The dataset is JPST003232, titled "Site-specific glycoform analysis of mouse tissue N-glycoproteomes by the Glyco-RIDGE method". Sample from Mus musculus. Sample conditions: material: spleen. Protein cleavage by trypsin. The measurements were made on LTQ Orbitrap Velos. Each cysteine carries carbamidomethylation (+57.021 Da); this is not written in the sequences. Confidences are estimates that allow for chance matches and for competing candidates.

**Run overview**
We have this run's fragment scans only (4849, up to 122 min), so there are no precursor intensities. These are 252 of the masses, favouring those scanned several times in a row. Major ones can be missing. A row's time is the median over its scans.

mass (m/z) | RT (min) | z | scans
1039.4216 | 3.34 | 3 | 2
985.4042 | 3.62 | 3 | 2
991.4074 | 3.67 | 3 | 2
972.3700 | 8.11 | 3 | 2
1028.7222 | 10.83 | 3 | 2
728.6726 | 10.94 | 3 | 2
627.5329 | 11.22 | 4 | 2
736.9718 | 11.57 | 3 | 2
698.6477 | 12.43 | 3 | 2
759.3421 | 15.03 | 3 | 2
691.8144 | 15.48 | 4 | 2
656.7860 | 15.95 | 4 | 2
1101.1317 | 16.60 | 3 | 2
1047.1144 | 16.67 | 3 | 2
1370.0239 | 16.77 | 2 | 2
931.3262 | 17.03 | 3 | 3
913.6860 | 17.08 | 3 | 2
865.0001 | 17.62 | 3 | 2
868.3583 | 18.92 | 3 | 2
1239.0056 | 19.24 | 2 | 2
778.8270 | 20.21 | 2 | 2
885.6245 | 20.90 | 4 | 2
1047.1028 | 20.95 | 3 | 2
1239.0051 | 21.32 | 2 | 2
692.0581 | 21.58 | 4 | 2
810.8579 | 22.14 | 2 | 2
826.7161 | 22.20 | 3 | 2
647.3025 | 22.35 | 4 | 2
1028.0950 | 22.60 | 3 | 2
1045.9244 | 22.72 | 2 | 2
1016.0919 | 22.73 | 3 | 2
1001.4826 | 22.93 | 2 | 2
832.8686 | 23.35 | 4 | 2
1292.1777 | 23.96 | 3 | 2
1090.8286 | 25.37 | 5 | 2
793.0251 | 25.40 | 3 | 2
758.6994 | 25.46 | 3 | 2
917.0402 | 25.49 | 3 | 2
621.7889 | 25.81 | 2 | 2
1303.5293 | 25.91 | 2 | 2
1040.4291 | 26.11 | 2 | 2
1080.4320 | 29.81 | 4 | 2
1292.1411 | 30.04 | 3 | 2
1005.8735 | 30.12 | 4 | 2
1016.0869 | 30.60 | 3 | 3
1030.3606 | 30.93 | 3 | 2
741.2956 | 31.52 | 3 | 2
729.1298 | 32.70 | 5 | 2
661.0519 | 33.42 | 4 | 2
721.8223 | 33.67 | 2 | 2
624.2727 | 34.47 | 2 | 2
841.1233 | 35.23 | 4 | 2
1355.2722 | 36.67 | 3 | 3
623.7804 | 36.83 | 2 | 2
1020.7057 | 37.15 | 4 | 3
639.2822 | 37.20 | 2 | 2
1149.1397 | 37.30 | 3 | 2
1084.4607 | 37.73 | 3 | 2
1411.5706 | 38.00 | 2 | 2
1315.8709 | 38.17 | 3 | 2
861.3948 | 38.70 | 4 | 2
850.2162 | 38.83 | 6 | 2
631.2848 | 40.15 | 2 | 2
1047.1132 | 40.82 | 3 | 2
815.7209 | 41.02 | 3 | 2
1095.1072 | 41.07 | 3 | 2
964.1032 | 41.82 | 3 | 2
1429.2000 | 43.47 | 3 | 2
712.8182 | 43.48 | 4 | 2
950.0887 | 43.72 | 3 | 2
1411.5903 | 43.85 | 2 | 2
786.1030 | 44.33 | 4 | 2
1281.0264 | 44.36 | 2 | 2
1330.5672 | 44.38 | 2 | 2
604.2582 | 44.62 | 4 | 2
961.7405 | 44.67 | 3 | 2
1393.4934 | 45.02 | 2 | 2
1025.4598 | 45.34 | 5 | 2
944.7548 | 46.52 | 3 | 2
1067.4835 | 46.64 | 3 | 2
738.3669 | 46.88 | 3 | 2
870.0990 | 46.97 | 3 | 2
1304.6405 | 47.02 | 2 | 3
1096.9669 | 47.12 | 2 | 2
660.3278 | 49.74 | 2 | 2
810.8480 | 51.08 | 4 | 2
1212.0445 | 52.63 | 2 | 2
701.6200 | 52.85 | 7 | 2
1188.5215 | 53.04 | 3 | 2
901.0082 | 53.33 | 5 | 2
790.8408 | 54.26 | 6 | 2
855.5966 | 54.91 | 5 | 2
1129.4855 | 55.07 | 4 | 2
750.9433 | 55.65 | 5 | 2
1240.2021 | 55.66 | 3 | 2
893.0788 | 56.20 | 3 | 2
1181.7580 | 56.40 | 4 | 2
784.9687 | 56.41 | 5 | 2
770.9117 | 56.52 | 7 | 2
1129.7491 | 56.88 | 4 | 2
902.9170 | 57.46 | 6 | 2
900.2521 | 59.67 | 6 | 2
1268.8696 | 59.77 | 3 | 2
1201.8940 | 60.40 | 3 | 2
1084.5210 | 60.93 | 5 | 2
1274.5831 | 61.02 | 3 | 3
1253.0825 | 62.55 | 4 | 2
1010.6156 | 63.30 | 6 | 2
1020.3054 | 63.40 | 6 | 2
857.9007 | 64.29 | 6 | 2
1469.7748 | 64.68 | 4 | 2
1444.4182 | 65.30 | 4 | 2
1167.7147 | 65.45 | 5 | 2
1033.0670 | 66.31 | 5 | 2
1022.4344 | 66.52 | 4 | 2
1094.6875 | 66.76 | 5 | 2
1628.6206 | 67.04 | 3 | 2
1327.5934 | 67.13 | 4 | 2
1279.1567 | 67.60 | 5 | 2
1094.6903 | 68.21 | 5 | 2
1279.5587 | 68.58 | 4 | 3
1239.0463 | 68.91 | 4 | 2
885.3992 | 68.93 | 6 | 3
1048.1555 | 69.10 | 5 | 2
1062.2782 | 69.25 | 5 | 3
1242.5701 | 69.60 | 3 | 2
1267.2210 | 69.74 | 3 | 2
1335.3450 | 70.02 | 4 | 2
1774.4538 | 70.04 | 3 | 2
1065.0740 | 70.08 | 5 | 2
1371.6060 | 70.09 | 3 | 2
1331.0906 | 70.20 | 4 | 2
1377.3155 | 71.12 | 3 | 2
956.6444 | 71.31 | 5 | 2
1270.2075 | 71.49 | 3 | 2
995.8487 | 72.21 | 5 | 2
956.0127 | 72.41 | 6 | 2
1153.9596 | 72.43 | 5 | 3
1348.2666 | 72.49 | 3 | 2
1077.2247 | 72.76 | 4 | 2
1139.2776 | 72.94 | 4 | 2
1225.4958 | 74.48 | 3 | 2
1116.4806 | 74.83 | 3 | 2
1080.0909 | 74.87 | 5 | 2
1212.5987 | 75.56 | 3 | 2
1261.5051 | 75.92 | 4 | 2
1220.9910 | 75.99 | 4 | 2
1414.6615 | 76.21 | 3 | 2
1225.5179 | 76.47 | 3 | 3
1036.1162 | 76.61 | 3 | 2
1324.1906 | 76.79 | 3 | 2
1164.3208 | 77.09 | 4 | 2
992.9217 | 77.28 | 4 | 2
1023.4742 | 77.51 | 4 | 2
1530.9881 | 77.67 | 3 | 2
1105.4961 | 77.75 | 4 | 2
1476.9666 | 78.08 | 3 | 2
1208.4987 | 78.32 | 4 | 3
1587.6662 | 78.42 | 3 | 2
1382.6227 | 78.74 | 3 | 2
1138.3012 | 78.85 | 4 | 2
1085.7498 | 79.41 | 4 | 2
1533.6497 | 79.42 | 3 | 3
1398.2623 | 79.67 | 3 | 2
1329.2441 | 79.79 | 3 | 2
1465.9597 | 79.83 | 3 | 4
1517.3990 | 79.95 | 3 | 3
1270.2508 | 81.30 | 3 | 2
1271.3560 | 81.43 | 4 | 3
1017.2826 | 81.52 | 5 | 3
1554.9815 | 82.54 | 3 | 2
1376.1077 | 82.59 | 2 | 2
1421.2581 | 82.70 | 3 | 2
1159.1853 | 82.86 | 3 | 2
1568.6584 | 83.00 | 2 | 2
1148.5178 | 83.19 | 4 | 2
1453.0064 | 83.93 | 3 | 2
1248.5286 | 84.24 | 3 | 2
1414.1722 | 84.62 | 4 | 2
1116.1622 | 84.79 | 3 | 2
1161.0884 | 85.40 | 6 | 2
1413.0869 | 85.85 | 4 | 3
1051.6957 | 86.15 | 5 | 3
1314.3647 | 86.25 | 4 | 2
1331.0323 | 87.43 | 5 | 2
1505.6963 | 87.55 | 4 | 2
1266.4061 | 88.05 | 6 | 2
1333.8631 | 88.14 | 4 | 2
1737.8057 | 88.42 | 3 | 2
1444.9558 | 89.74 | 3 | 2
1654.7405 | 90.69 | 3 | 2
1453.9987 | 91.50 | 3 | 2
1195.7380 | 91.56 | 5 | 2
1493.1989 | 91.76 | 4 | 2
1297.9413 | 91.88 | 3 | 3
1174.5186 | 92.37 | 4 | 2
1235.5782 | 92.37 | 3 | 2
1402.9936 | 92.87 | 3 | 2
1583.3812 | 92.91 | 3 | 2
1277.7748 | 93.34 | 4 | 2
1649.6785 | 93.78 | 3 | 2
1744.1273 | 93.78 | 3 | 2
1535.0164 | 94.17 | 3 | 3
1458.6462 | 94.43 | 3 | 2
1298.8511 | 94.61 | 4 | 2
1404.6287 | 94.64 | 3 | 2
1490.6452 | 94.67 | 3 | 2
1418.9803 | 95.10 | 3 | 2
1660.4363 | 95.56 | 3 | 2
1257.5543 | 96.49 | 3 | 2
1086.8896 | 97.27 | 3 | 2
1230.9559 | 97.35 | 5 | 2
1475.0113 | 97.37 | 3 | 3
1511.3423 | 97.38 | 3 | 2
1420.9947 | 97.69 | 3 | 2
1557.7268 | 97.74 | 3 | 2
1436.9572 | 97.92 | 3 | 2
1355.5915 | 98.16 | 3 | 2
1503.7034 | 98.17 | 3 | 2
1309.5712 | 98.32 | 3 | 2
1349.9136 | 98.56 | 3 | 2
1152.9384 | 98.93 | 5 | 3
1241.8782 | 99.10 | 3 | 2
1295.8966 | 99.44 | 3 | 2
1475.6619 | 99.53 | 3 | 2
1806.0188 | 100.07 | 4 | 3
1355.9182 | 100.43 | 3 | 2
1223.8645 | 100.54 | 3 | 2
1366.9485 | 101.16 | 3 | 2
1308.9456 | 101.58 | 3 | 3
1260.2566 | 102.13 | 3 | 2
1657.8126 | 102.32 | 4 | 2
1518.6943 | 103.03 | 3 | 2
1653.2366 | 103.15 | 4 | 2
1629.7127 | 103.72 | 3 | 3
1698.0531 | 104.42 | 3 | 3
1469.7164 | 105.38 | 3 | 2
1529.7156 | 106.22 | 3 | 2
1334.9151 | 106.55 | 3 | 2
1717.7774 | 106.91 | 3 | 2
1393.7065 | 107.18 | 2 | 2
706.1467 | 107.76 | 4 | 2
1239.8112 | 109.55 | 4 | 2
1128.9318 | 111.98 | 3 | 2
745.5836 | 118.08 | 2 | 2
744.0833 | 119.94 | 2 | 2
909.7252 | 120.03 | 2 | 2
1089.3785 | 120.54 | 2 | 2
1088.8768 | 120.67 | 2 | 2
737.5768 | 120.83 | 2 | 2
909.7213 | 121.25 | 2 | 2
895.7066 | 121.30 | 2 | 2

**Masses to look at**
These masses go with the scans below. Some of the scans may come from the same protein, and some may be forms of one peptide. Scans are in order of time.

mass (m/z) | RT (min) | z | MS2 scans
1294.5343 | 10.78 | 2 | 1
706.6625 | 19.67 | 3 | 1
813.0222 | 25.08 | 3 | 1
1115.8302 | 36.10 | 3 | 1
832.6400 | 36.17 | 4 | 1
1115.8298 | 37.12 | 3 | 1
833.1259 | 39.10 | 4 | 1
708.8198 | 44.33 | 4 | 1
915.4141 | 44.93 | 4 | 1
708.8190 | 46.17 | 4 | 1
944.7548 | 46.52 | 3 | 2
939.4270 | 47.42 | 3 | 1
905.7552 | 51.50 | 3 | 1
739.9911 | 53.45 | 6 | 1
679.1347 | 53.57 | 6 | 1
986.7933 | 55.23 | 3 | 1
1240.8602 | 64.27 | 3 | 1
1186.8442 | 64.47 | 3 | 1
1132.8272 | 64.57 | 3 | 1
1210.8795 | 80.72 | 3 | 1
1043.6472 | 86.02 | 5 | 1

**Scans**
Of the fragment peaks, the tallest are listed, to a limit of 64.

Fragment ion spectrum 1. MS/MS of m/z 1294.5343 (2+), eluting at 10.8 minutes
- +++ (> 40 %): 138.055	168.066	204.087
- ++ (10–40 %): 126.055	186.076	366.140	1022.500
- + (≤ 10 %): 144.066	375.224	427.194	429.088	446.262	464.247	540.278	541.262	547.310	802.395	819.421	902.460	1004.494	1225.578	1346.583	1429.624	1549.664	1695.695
Candidate sequences:
1. GNTTAIDK, glycosylated (about 1769 Da of glycan, composition uncertain), 90%
Matched peaks: 138.055 = HexNAc fragment | 168.066 = HexNAc-2H2O | 204.087 = HexNAc | 366.140 = HexHexNAc | 186.076 = HexNAc-H2O | 1022.500 = Y1+ | 819.421 = Y0+ | 144.066 = HexNAc fragment | 1549.664 = Y4+ | 541.262 = b6-NH3+ | 446.262 = y4+ | 427.194 = b5-H2O+ | 375.224 = y3+ | 1225.578 = Y2+ | 547.310 = y5+ | 540.278 = b6-H2O+

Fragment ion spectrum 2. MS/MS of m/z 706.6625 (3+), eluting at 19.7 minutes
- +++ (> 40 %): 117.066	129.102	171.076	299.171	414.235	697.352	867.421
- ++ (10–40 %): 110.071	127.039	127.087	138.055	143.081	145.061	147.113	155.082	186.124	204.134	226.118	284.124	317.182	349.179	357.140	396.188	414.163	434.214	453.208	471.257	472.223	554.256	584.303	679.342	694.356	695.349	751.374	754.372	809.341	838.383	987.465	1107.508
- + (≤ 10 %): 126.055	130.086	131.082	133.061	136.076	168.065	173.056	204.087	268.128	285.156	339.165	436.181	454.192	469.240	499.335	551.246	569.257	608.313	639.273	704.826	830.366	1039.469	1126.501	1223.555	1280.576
Candidate sequences:
1. GSP(+15.99)GKP(+15.99)GPQGPSGDP(+15.99)GP(+15.99)P(+15.99)GPP(+15.99)GK, 60%
2. GSP(+15.99)GKPGP(+15.99)QGPSGDP(+15.99)GP(+15.99)P(+15.99)GPP(+15.99)GK, 5%
The fragments leave the site open.
Matched peaks for the first candidate: 867.421 = y9+ | 697.352 = y7+ | 129.102 = y1-H2O+ | 414.235 = y4+ | 171.076 = internal P(+15.99)G | 299.171 = y3-H2O+ | 117.066 = a2+ | 349.179 = y7++ | 145.061 = b2+ | 434.214 = y9++ | 396.188 = internal P(+15.99)GPQ | 584.303 = y6+ | 317.182 = y3+ | 754.372 = y8+ | 143.081 = internal P(+15.99)G-CO | 186.124 = y2-H2O+ | 838.383 = y18++ | 471.257 = y5+ | 147.113 = y1+ | 357.140 = internal PSGD | 155.082 = internal GP | 204.134 = y2+ | 127.087 = internal GP-CO | 284.124 = internal P(+15.99)GP(+15.99) | 226.118 = internal PQ | 453.208 = internal P(+15.99)GPQG | 987.465 = y21++ | 130.086 = y1-NH3+ | 1280.576 = y14+ | 469.240 = internal P(+15.99)GKP(+15.99)G | 1126.501 = y12+ | 551.246 = internal P(+15.99)GP(+15.99)P(+15.99)GP | 454.192 = internal P(+15.99)GP(+15.99)P(+15.99)G | 1223.555 = y13+ | 1039.469 = y11+ | 173.056 = internal GD | 704.826 = y15++ | 268.128 = internal P(+15.99)GP

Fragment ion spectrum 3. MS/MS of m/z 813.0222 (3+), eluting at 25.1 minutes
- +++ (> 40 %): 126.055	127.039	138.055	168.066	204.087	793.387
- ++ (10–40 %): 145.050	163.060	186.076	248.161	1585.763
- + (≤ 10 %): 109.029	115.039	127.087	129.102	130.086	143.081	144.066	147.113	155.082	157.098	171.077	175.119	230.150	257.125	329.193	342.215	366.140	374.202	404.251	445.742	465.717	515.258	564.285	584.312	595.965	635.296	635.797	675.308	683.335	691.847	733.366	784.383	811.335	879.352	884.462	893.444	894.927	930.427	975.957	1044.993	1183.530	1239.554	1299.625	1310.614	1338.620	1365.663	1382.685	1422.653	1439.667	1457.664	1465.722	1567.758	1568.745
Candidate sequences:
1. LYRGNNTCGVTK plus an N-glycan of composition HexNAc2Hex4 (+1054.370 Da), site not determined, 90%
Matched peaks: 138.055 = HexNAc fragment | 204.087 = HexNAc | 793.387 = Y1++ | 168.066 = HexNAc-2H2O | 1585.763 = Y1+ | 186.076 = HexNAc-H2O | 248.161 = y2+ | 144.066 = HexNAc fragment | 894.927 = Y2++ | 129.102 = y1-H2O+ | 691.847 = Y0++ | 366.140 = HexHexNAc | 147.113 = y1+ | 1382.685 = Y0+ | 404.251 = y4+ | 230.150 = y2-H2O+ | 130.086 = y1-NH3+ | 975.957 = Y3++ | 564.285 = y5+ | 157.098 = internal GV

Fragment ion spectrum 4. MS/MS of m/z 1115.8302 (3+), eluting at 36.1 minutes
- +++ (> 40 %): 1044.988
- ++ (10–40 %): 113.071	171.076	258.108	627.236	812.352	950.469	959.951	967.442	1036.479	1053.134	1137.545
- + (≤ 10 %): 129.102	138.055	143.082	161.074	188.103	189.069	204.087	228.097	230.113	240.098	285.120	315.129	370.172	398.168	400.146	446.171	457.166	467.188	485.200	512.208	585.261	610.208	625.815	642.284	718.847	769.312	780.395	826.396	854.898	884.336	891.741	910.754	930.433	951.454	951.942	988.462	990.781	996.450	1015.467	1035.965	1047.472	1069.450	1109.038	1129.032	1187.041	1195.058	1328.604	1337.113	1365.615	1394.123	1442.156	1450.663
Candidate sequences:
1. GMP(+15.99)GSP(+15.99)GGP(+15.99)GNDGKP(+15.99)GP(+15.99)PGSQGESGRP(+15.99)GPP(+15.99)GPSGPR, 35%
Matched peaks: 1044.988 = y22++ | 1137.545 = y24++ | 258.108 = internal P(+15.99)GS | 171.076 = internal P(+15.99)G | 959.951 = y20++ | 950.469 = y10+ | 1036.479 = y22-NH3++ | 370.172 = internal PGSQ | 625.815 = y13++ | 1450.663 = y31++ | 988.462 = y21++ | 585.261 = internal P(+15.99)GNDGK | 161.074 = a2+ | 1129.032 = y24-NH3++ | 718.847 = y15++ | 1337.113 = y28++ | 240.098 = internal P(+15.99)GS-H2O | 1195.058 = y25++ | 400.146 = internal P(+15.99)GND | 1109.038 = y23++ | 1442.156 = y31-NH3++ | 512.208 = internal P(+15.99)GGP(+15.99)GN | 143.082 = internal P(+15.99)G-CO | 315.129 = internal QGE | 780.395 = y8+ | 457.166 = internal P(+15.99)GNDG | 228.097 = internal P(+15.99)GG | 485.200 = internal P(+15.99)GSP(+15.99)GG | 1394.123 = y30++ | 398.168 = internal P(+15.99)GGP(+15.99)G | 1365.615 = y29++ | 189.069 = b2+ | 285.120 = internal P(+15.99)GN | 826.396 = y17++ | 854.898 = y18++ | 446.171 = b5+ | 1328.604 = y28-NH3++

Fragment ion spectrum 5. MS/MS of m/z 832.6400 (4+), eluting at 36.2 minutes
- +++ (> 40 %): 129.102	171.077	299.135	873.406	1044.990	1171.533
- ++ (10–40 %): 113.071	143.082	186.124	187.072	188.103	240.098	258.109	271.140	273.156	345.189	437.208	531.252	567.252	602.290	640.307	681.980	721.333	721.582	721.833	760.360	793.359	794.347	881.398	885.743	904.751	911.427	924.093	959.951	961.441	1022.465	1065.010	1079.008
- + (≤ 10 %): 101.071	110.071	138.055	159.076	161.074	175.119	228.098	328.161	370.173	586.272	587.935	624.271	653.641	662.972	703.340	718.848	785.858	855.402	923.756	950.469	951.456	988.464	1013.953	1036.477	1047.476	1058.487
Candidate sequences:
1. GESGKP(+15.99)GASGHNGERGPP(+15.99)GPQGLP(+15.99)GQP(+15.99)GTAGEP(+15.99)GR, 35%
Matched peaks: 873.406 = y9+ | 1171.533 = y12+ | 299.135 = internal P(+15.99)GQ | 258.109 = internal AGE | 345.189 = y3+ | 531.252 = y5+ | 881.398 = b19++ | 1022.465 = b22++ | 602.290 = y6+ | 1079.008 = b23++ | 273.156 = internal SGK | 437.208 = y9++ | 760.360 = y8+ | 187.072 = b2+ | 681.980 = b22+++ | 240.098 = internal AGE-H2O | 703.340 = y7+ | 328.161 = y3-NH3+ | 101.071 = Q immonium | 159.076 = a2+ | 662.972 = b21+++ | 855.402 = y9-H2O+ | 1058.487 = y11+ | 587.935 = b19+++ | 586.272 = y12++ | 1013.953 = b22-NH3++ | 110.071 = H immonium | 175.119 = y1+

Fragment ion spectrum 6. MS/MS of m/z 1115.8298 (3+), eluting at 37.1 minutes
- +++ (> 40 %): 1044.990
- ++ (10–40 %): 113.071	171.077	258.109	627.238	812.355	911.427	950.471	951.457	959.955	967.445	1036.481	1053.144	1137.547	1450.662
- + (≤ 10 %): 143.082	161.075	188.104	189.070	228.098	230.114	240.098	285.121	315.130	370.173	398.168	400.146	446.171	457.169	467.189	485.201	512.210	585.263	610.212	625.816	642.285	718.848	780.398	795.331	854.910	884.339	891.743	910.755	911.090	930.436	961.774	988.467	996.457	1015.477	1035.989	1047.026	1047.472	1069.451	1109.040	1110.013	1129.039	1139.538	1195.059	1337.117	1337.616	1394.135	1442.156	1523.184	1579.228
Candidate sequences:
1. GMP(+15.99)GSP(+15.99)GGP(+15.99)GNDGKP(+15.99)GPP(+15.99)GSQGESGRP(+15.99)GPP(+15.99)GPSGPR, 40%
Matched peaks: 1044.990 = y22++ | 1137.547 = y24++ | 1053.144 = y34+++ | 258.109 = internal P(+15.99)GS | 171.077 = internal P(+15.99)G | 959.955 = y20++ | 911.427 = y19++ | 950.471 = y10+ | 1036.481 = y22-NH3++ | 1450.662 = y31++ | 625.816 = y13++ | 988.467 = y21++ | 1337.616 = y28++ isotope | 585.263 = internal P(+15.99)GNDGK | 161.075 = a2+ | 240.098 = internal P(+15.99)GS-H2O | 400.146 = internal P(+15.99)GND | 1195.059 = y25++ | 1129.039 = y24-NH3++ | 1337.117 = y28++ | 718.848 = y15++ | 1442.156 = y31-NH3++ | 1109.040 = y23++ | 512.210 = internal P(+15.99)GGP(+15.99)GN | 143.082 = internal P(+15.99)G-CO | 228.098 = internal P(+15.99)GG | 780.398 = y8+ | 285.121 = internal P(+15.99)GN | 1394.135 = y30++ | 457.169 = internal P(+15.99)GNDG | 1035.989 = y22-H2O++ | 398.168 = internal P(+15.99)GGP(+15.99)G | 189.070 = b2+ | 315.130 = internal QGE | 1579.228 = y34++ | 854.910 = y18++ | 446.171 = b5+ | 485.201 = internal P(+15.99)GSP(+15.99)GG

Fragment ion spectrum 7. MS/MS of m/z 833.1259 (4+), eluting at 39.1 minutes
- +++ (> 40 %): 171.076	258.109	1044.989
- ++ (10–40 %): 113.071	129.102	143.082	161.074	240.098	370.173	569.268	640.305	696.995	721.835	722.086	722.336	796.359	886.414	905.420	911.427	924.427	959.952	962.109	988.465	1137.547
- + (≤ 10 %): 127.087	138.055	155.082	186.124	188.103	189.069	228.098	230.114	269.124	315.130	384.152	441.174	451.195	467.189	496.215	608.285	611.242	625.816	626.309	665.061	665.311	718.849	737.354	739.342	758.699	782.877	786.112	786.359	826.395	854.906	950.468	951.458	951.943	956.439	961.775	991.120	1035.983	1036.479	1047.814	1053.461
Candidate sequences: no confident match

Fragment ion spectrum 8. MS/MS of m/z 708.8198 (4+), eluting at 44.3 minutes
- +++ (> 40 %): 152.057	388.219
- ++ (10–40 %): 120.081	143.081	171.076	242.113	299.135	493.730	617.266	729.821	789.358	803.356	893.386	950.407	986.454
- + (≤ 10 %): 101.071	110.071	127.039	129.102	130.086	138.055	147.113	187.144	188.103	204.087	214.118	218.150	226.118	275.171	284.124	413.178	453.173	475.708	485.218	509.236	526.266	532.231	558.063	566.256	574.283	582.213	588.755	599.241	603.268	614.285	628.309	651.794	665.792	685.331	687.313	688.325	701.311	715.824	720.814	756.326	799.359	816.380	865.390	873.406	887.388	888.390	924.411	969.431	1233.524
Candidate sequences:
1. GGP(+15.99)GERGEHGP(+15.99)P(+15.99)GPAGFP(+15.99)GAP(+15.99)GQNGEP(+15.99)GAK, 65%
Matched peaks: 388.219 = y4+ | 171.076 = internal GP(+15.99) | 729.821 = b16++ | 617.266 = b13++ | 120.081 = F immonium | 493.730 = y10++ | 986.454 = y10+ | 143.081 = internal GP(+15.99)-CO | 242.113 = internal P(+15.99)GA | 803.356 = b17++ | 893.386 = b9+ | 299.135 = internal P(+15.99)GQ | 950.407 = b10+ | 701.311 = b15++ | 688.325 = y7+ | 574.283 = y6+ | 873.406 = y9+ | 888.390 = b19++ | 599.241 = internal P(+15.99)GQNGE | 485.218 = y10-NH3++ | 129.102 = y1-H2O+ | 147.113 = y1+ | 756.326 = b8+ | 509.236 = internal P(+15.99)P(+15.99)GPAG | 532.231 = b11++ | 130.086 = y1-NH3+ | 284.124 = internal GP(+15.99)P(+15.99) | 101.071 = Q immonium | 110.071 = H immonium | 218.150 = y2+ | 275.171 = y3+ | 413.178 = internal P(+15.99)GQN | 665.792 = b14++ | 720.814 = b16-H2O++ | 865.390 = a9+ | 226.118 = internal GPA | 799.359 = y8-NH3+ | 816.380 = y8+ | 588.755 = b12++ | 614.285 = y13++ | 1233.524 = b13+ | 969.431 = y10-NH3+ | 475.708 = b10++

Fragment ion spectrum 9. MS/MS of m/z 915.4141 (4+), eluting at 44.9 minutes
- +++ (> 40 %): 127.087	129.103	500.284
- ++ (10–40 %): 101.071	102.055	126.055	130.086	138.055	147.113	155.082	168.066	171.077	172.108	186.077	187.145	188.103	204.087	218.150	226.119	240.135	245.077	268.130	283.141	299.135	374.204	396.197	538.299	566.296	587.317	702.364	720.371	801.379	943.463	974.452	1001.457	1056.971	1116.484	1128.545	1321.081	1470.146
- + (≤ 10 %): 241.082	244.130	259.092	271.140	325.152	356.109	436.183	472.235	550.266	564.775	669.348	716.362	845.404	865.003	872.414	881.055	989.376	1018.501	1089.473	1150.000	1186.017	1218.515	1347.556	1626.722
Candidate sequences:
1. GPP(+15.99)GPQGLP(+15.99)GQP(+15.99)GTAGEP(+15.99)GRDGNP(+15.99)GSDGQPGRDGSP(+15.99)GGK, 35%
Matched peaks: 129.103 = y1-H2O+ | 127.087 = a2+ | 155.082 = b2+ | 299.135 = internal P(+15.99)GQ | 102.055 = E immonium | 283.141 = internal GPQ | 1321.081 = y28++ | 240.135 = a3+ | 1128.545 = y12+ | 943.463 = y10+ | 720.371 = b8+ | 147.113 = y1+ | 374.204 = y4+ | 101.071 = Q immonium | 1470.146 = y31++ | 566.296 = internal P(+15.99)GPQGL | 130.086 = y1-NH3+ | 702.364 = b8-H2O+ | 1056.971 = y22++ | 268.130 = b3+ | 325.152 = b4+ | 881.055 = y28+++ | 1150.000 = y24++ | 550.266 = b6+ | 472.235 = y10++ | 244.130 = y3-NH3+ | 1018.501 = b11+ | 564.775 = y12++

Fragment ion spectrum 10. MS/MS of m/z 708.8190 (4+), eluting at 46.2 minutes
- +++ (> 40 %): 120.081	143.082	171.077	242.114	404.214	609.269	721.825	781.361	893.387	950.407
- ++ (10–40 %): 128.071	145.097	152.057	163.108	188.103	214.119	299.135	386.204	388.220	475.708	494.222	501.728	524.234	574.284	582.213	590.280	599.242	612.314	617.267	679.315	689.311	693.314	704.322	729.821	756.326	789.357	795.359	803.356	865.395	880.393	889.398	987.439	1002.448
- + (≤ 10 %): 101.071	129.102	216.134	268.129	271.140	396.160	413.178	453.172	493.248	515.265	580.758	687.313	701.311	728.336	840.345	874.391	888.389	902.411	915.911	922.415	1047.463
Candidate sequences:
1. GGP(+15.99)GERGEHGPP(+15.99)GP(+15.99)AGFP(+15.99)GAP(+15.99)GQNGEP(+15.99)GAK, 35%
Matched peaks: 120.081 = F immonium | 609.269 = b13++ | 242.114 = internal GP(+15.99)A | 950.407 = b10+ | 893.387 = b9+ | 388.220 = y4+ | 299.135 = internal P(+15.99)GQ | 729.821 = b16++ | 599.242 = internal P(+15.99)GQNGE | 524.234 = b11++ | 756.326 = b8+ | 803.356 = b17++ | 704.322 = p-H2O++++ | 475.708 = b10++ | 574.284 = y6+ | 865.395 = a9+ | 701.311 = b15++ | 413.178 = internal P(+15.99)GQN | 268.129 = internal GPP(+15.99) | 580.758 = b12++ | 888.389 = b19++ | 1047.463 = b11+ | 129.102 = y1-H2O+ | 922.415 = a10+ | 728.336 = a8+ | 101.071 = Q immonium

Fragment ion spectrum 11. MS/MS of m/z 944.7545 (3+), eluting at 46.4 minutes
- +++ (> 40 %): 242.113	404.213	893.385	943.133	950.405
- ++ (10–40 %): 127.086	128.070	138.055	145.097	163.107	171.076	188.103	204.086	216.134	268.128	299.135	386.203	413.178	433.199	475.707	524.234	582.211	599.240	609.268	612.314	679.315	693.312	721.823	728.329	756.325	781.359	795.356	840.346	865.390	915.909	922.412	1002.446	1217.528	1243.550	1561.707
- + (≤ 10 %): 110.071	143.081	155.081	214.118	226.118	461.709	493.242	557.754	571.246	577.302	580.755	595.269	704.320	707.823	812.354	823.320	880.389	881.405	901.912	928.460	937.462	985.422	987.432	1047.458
Candidate sequences: no confident match

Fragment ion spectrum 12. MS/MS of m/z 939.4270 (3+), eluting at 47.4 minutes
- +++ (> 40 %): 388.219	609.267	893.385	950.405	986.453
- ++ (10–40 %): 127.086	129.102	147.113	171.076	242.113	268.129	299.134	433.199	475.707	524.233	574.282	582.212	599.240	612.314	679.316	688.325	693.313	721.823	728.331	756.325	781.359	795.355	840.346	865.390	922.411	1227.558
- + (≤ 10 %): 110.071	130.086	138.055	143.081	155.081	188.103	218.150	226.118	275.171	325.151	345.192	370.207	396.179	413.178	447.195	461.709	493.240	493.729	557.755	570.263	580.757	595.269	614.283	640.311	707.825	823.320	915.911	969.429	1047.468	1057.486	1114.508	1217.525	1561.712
Candidate sequences:
1. GGP(+15.99)GERGEHGPP(+15.99)GPAGFP(+15.99)GAP(+15.99)GQNGEP(+15.99)GAK, 65%
Matched peaks: 388.219 = y4+ | 950.405 = b10+ | 986.453 = y10+ | 893.385 = b9+ | 609.267 = b13++ | 1227.558 = y13+ | 171.076 = internal GP(+15.99) | 475.707 = b10++ | 242.113 = internal P(+15.99)GA | 721.823 = b16++ | 524.233 = b11++ | 756.325 = b8+ | 599.240 = internal P(+15.99)GQNGE | 795.355 = b17++ | 693.313 = b15++ | 299.134 = internal P(+15.99)GQ | 865.390 = a9+ | 268.129 = internal GPP(+15.99) | 922.411 = a10+ | 728.331 = a8+ | 129.102 = y1-H2O+ | 147.113 = y1+ | 574.282 = y6+ | 688.325 = y7+ | 127.086 = internal GP-CO | 580.757 = b12++ | 218.150 = y2+ | 1217.525 = b13+ | 155.081 = internal GP | 413.178 = internal P(+15.99)GQN | 969.429 = y10-NH3+ | 493.240 = internal PP(+15.99)GPAG | 493.729 = y10++ | 915.911 = b20++ | 447.195 = b9++ | 110.071 = H immonium | 1047.468 = b11+ | 226.118 = internal GPA | 275.171 = y3+ | 143.081 = internal GP(+15.99)-CO | 614.283 = y13++ | 1114.508 = y12+ | 130.086 = y1-NH3+ | 370.207 = y4-H2O+ | 325.151 = internal GPP(+15.99)G | 557.755 = y12++ | 1057.486 = y11+ | 570.263 = b6+

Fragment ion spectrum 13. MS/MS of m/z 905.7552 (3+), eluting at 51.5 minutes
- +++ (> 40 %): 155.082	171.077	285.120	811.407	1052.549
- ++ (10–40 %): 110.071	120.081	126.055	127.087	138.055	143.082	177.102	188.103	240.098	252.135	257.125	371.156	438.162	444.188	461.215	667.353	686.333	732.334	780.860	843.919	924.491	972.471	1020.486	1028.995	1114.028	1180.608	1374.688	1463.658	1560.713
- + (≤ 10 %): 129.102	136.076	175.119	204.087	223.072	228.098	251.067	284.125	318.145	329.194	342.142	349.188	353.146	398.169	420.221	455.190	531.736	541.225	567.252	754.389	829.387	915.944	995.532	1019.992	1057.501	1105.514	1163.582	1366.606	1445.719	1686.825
Candidate sequences:
1. GFP(+15.99)GNP(+15.99)GP(+15.99)P(+15.99)GSP(+15.99)GAAGHQGAIGSP(+15.99)GPAGPR, 65%
Matched peaks: 285.120 = internal P(+15.99)GN | 171.077 = internal P(+15.99)G | 1052.549 = y12+ | 811.407 = y9+ | 155.082 = internal GP | 1028.995 = y23++ | 127.087 = internal GP-CO | 667.353 = y7+ | 143.082 = internal AA | 843.919 = y19++ | 257.125 = internal QGA | 1180.608 = y13+ | 110.071 = H immonium | 924.491 = y10+ | 177.102 = a2+ | 1114.028 = y25++ | 371.156 = internal P(+15.99)P(+15.99)GS | 120.081 = F immonium | 972.471 = y22++ | 1020.486 = y23-NH3++ | 1374.688 = y15+ | 754.389 = y8+ | 541.225 = internal P(+15.99)GP(+15.99)P(+15.99)GS | 284.125 = internal P(+15.99)GP(+15.99) | 995.532 = y11+ | 175.119 = y1+ | 915.944 = y21++ | 1057.501 = y24++ | 342.142 = internal GNP(+15.99)G | 398.169 = internal P(+15.99)GNP(+15.99) | 228.098 = internal NP(+15.99) | 455.190 = internal P(+15.99)GNP(+15.99)G | 1163.582 = y13-NH3+ | 329.194 = y3+ | 1686.825 = y19+ | 1105.514 = y25-NH3++ | 1445.719 = y16+ | 318.145 = b3+ | 1019.992 = y23-H2O++

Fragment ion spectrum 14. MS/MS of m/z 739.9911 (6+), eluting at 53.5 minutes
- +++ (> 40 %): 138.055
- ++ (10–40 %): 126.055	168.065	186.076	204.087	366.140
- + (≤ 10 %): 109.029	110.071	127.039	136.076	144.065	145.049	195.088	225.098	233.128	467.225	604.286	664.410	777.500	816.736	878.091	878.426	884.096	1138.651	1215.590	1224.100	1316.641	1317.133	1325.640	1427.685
Candidate sequences:
1. HSIEHFNN(+1987.71)NTDHSHLFTLRK, 90%
Matched peaks: 138.055 = HexNAc fragment | 204.087 = HexNAc | 168.065 = HexNAc-2H2O | 186.076 = HexNAc-H2O | 366.140 = HexHexNAc | 144.065 = HexNAc fragment | 1325.640 = Y1++ | 110.071 = H immonium | 884.096 = Y1+++ | 225.098 = b2+ | 1138.651 = y9+ | 1224.100 = Y0++ | 467.225 = b4+ | 664.410 = y5+ | 604.286 = b5+ | 777.500 = y6+

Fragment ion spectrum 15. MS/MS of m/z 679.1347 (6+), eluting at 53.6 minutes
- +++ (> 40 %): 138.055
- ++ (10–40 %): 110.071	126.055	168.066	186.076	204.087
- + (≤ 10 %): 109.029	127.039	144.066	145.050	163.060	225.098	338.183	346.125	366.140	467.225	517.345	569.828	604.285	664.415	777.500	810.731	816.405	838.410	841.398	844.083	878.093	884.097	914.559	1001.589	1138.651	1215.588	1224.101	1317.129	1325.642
Candidate sequences:
1. HSIEHFNN(+1622.58)NTDHSHLFTLRK, 90%
Matched peaks: 138.055 = HexNAc fragment | 204.087 = HexNAc | 168.066 = HexNAc-2H2O | 186.076 = HexNAc-H2O | 110.071 = H immonium | 144.066 = HexNAc fragment | 366.140 = HexHexNAc | 225.098 = b2+ | 884.097 = Y1+++ | 1325.642 = Y1++ | 664.415 = y5+ | 467.225 = b4+ | 569.828 = y9++ | 1138.651 = y9+ | 777.500 = y6+ | 816.405 = Y0+++ | 914.559 = y7+ | 1001.589 = y8+ | 604.285 = b5+ | 1224.101 = Y0++ | 517.345 = y4+ | 338.183 = b3+

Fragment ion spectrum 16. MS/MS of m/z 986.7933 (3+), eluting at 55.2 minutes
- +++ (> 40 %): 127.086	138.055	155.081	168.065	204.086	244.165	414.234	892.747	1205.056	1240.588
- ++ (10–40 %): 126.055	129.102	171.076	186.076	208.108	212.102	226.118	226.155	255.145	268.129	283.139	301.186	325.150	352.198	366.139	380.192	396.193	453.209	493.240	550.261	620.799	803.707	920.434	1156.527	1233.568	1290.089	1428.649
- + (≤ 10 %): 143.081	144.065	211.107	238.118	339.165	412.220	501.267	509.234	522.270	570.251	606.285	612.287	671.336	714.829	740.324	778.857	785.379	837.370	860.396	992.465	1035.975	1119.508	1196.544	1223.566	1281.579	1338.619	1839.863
Candidate sequences:
1. GPAGPP(+15.99)GPP(+15.99)GASGSP(+15.99)GLQGMP(+15.99)GERGGP(+15.99)GSP(+15.99)GPK, 75%
Matched peaks: 127.086 = a2+ | 414.234 = y4+ | 155.081 = b2+ | 1240.588 = y13+ | 1205.056 = y26++ | 244.165 = y2+ | 283.139 = b4+ | 171.076 = internal P(+15.99)G | 1290.089 = y28++ | 1156.527 = y25++ | 268.129 = internal GPP(+15.99) | 550.261 = b7+ | 920.434 = y19++ | 620.799 = y13++ | 1428.649 = y15+ | 380.192 = b5+ | 226.118 = b3+ | 301.186 = y3+ | 208.108 = b3-H2O+ | 325.150 = internal GPP(+15.99)G | 255.145 = a4+ | 1233.568 = y27++ | 129.102 = y1-H2O+ | 226.155 = y2-H2O+ | 493.240 = b6+ | 352.198 = a5+ | 1223.566 = y13-NH3+ | 1035.975 = y22++ | 1196.544 = y26-NH3++ | 1338.619 = y29++ | 412.220 = internal P(+15.99)GLQ | 339.165 = internal AGPP(+15.99) | 671.336 = y7+ | 778.857 = y16++ | 785.379 = y9+ | 1119.508 = b14+ | 143.081 = internal P(+15.99)G-CO | 992.465 = y21++ | 211.107 = internal PP(+15.99) | 714.829 = y15++ | 1839.863 = y19+ | 1281.579 = y28-NH3++ | 509.234 = internal P(+15.99)GPP(+15.99)GA | 612.287 = y13-NH3++ | 522.270 = a7+ | 501.267 = y5+

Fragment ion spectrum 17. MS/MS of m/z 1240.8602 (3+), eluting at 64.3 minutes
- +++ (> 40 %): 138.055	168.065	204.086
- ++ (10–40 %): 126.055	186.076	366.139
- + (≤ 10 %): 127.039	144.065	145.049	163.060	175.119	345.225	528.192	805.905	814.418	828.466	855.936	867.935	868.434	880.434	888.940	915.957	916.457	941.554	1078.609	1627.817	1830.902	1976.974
Candidate sequences:
1. N(+2092.75)SSNFHLNQLQGLR, 90%
Matched peaks: 138.055 = HexNAc fragment | 204.086 = HexNAc | 168.065 = HexNAc-2H2O | 186.076 = HexNAc-H2O | 366.139 = HexHexNAc | 144.065 = HexNAc fragment | 814.418 = Y0++ | 528.192 = Hex2HexNAc | 828.466 = y7+ | 916.457 = Y1++ isotope | 1830.902 = Y1+ | 1078.609 = y9+ | 941.554 = y8+ | 915.957 = Y1++ | 1627.817 = Y0+ | 175.119 = y1+ | 1976.974 = Y1+Fuc+ | 345.225 = y3+

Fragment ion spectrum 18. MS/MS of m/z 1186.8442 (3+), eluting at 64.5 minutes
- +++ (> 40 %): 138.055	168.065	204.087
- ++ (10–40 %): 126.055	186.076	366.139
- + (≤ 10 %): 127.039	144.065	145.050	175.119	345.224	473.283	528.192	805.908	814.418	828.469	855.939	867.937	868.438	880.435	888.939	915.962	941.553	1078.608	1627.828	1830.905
Candidate sequences:
1. NSSNFHLNQLQGLR plus an N-glycan near 1931 Da; its composition is open, 90%
Matched peaks: 138.055 = HexNAc fragment | 204.087 = HexNAc | 168.065 = HexNAc-2H2O | 186.076 = HexNAc-H2O | 366.139 = HexHexNAc | 814.418 = Y0++ | 144.065 = HexNAc fragment | 528.192 = Hex2HexNAc | 828.469 = y7+ | 941.553 = y8+ | 1078.608 = y9+ | 1830.905 = Y1+ | 915.962 = Y1++ | 1627.828 = Y0+ | 473.283 = y4+ | 345.224 = y3+ | 175.119 = y1+

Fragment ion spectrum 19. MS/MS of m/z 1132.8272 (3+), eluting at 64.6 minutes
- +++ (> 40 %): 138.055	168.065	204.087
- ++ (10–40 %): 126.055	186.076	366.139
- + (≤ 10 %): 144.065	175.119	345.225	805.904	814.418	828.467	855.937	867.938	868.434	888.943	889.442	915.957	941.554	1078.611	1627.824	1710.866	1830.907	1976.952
Candidate sequences:
1. N(+1768.64)SSNFHLNQLQGLR, 90%
Matched peaks: 138.055 = HexNAc fragment | 204.087 = HexNAc | 168.065 = HexNAc-2H2O | 366.139 = HexHexNAc | 186.076 = HexNAc-H2O | 814.418 = Y0++ | 144.065 = HexNAc fragment | 828.467 = y7+ | 1830.907 = Y1+ | 941.554 = y8+ | 1078.611 = y9+ | 1627.824 = Y0+ | 915.957 = Y1++ | 345.225 = y3+ | 175.119 = y1+ | 1976.952 = Y1+Fuc+

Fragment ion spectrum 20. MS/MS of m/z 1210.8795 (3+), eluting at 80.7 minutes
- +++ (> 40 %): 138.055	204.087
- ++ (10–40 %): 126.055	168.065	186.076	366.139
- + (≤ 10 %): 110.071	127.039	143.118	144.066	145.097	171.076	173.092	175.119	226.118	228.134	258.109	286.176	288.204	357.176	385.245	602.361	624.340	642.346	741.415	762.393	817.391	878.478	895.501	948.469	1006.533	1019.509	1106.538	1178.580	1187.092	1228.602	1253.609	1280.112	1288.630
Candidate sequences:
1. TALVQEVHQN(+1257.45)FSAWCSQVIR, 90%
Matched peaks: 138.055 = HexNAc fragment | 204.087 = HexNAc | 168.065 = HexNAc-2H2O | 186.076 = HexNAc-H2O | 366.139 = HexHexNAc | 286.176 = b3+ | 144.066 = HexNAc fragment | 175.119 = y1+ | 1106.538 = y9+ | 1288.630 = Y1++ | 1187.092 = Y0++ | 762.393 = y6+ | 642.346 = b6+ | 173.092 = b2+ | 948.469 = y7+ | 357.176 = internal VQE | 385.245 = b4+ | 110.071 = H immonium | 1019.509 = y8+ | 878.478 = b8+ | 1253.609 = y10+ | 602.361 = y5+ | 1006.533 = b9+ | 258.109 = internal QE | 288.204 = y2+ | 741.415 = b7+ | 624.340 = b6-H2O+ | 145.097 = a2+ | 228.134 = internal VQ

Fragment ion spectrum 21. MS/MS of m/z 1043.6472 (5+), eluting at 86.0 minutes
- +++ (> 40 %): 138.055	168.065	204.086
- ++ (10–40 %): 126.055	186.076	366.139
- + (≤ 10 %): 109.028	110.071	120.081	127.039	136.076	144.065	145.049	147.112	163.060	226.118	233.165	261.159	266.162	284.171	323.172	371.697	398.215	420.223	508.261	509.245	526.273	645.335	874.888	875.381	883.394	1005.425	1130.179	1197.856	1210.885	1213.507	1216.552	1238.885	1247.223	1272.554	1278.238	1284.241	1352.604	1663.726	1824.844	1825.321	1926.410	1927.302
Candidate sequences:
1. LFGNYSLWLEGSRDEDAGRYWCTVMDQNHK with an N-glycan of about 1566 Da, composition not settled, taking the precursor as the M+1 isotope peak, 90%
Matched peaks: 138.055 = HexNAc fragment | 204.086 = HexNAc | 168.065 = HexNAc-2H2O | 186.076 = HexNAc-H2O | 366.139 = HexHexNAc | 1284.241 = Y1+++ | 144.065 = HexNAc fragment | 110.071 = H immonium | 883.394 = y14++ | 233.165 = a2+ | 526.273 = y4+ | 284.171 = y2+ | 120.081 = F immonium | 1216.552 = Y0+++ | 147.112 = y1+ | 509.245 = y4-NH3+ | 508.261 = y4-H2O+ | 266.162 = y2-H2O+ | 398.215 = y3+ | 1005.425 = y16++ | 136.076 = Y immonium | 261.159 = b2+ | 874.888 = y14-NH3++

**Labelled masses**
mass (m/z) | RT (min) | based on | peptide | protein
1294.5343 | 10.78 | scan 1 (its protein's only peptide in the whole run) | GNTTAIDK with an N-glycan of about 1769 Da, composition not settled | Ceacam1 (or a close relative) (rests on one peptide)
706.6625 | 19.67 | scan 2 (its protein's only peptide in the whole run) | GSP(+15.99)GKP(+15.99)GPQGPSGDP(+15.99)GP(+15.99)P(+15.99)GPP(+15.99)GK (uncertain) | Colec12, if the peptide is right (rests on one peptide)
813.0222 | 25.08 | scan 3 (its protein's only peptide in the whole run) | LYRGNNTCGVTK + an N-glycan of composition HexNAc2Hex4 (+1054.370 Da) (site open) | Ctsw (rests on one peptide)
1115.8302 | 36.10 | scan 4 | GMP(+15.99)GSP(+15.99)GGP(+15.99)GNDGKP(+15.99)GP(+15.99)PGSQGESGRP(+15.99)GPP(+15.99)GPSGPR (only a guess) | Col3a1, if the peptide is right
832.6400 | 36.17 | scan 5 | GESGKP(+15.99)GASGHNGERGPP(+15.99)GPQGLP(+15.99)GQP(+15.99)GTAGEP(+15.99)GR (only a guess) | Col3a1, if the peptide is right
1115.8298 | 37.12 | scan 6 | GMP(+15.99)GSP(+15.99)GGP(+15.99)GNDGKP(+15.99)GPP(+15.99)GSQGESGRP(+15.99)GPP(+15.99)GPSGPR (only a guess) | Col3a1, if the peptide is right
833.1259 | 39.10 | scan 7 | no label | -
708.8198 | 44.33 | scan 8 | GGP(+15.99)GERGEHGP(+15.99)P(+15.99)GPAGFP(+15.99)GAP(+15.99)GQNGEP(+15.99)GAK (uncertain) | Col3a1, if the peptide is right
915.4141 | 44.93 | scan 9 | GPP(+15.99)GPQGLP(+15.99)GQP(+15.99)GTAGEP(+15.99)GRDGNP(+15.99)GSDGQPGRDGSP(+15.99)GGK (only a guess) | Col3a1, if the peptide is right
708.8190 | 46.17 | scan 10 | GGP(+15.99)GERGEHGPP(+15.99)GP(+15.99)AGFP(+15.99)GAP(+15.99)GQNGEP(+15.99)GAK (only a guess) | Col3a1, if the peptide is right
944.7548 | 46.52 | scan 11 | no label | -
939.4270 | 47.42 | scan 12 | GGP(+15.99)GERGEHGPP(+15.99)GPAGFP(+15.99)GAP(+15.99)GQNGEP(+15.99)GAK (uncertain) | Col3a1, if the peptide is right
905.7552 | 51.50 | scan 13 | GFP(+15.99)GNP(+15.99)GP(+15.99)P(+15.99)GSP(+15.99)GAAGHQGAIGSP(+15.99)GPAGPR (uncertain) | Col3a1, if the peptide is right
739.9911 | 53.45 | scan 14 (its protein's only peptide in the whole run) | HSIEHFNN(+1987.71)NTDHSHLFTLRK | Kng1 (rests on one peptide)
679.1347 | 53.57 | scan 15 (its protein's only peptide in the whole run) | HSIEHFNN(+1622.58)NTDHSHLFTLRK | Kng1 (rests on one peptide)
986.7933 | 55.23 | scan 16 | GPAGPP(+15.99)GPP(+15.99)GASGSP(+15.99)GLQGMP(+15.99)GERGGP(+15.99)GSP(+15.99)GPK (uncertain) | Col3a1, if the peptide is right
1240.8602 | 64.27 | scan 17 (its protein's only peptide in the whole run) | N(+2092.75)SSNFHLNQLQGLR | Ltf (rests on one peptide)
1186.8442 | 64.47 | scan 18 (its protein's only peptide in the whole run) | NSSNFHLNQLQGLR plus an N-glycan near 1931 Da; its composition is open | Ltf (rests on one peptide)
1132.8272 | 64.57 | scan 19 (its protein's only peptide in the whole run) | N(+1768.64)SSNFHLNQLQGLR | Ltf (rests on one peptide)
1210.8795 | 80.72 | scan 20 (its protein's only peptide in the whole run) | TALVQEVHQN(+1257.45)FSAWCSQVIR | Man2b1 (rests on one peptide)
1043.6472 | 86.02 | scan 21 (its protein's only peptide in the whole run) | LFGNYSLWLEGSRDEDAGRYWCTVMDQNHK plus an N-glycan near 1566 Da; its composition is open, taking the precursor as the M+1 isotope peak | Ly6g6f (rests on one peptide)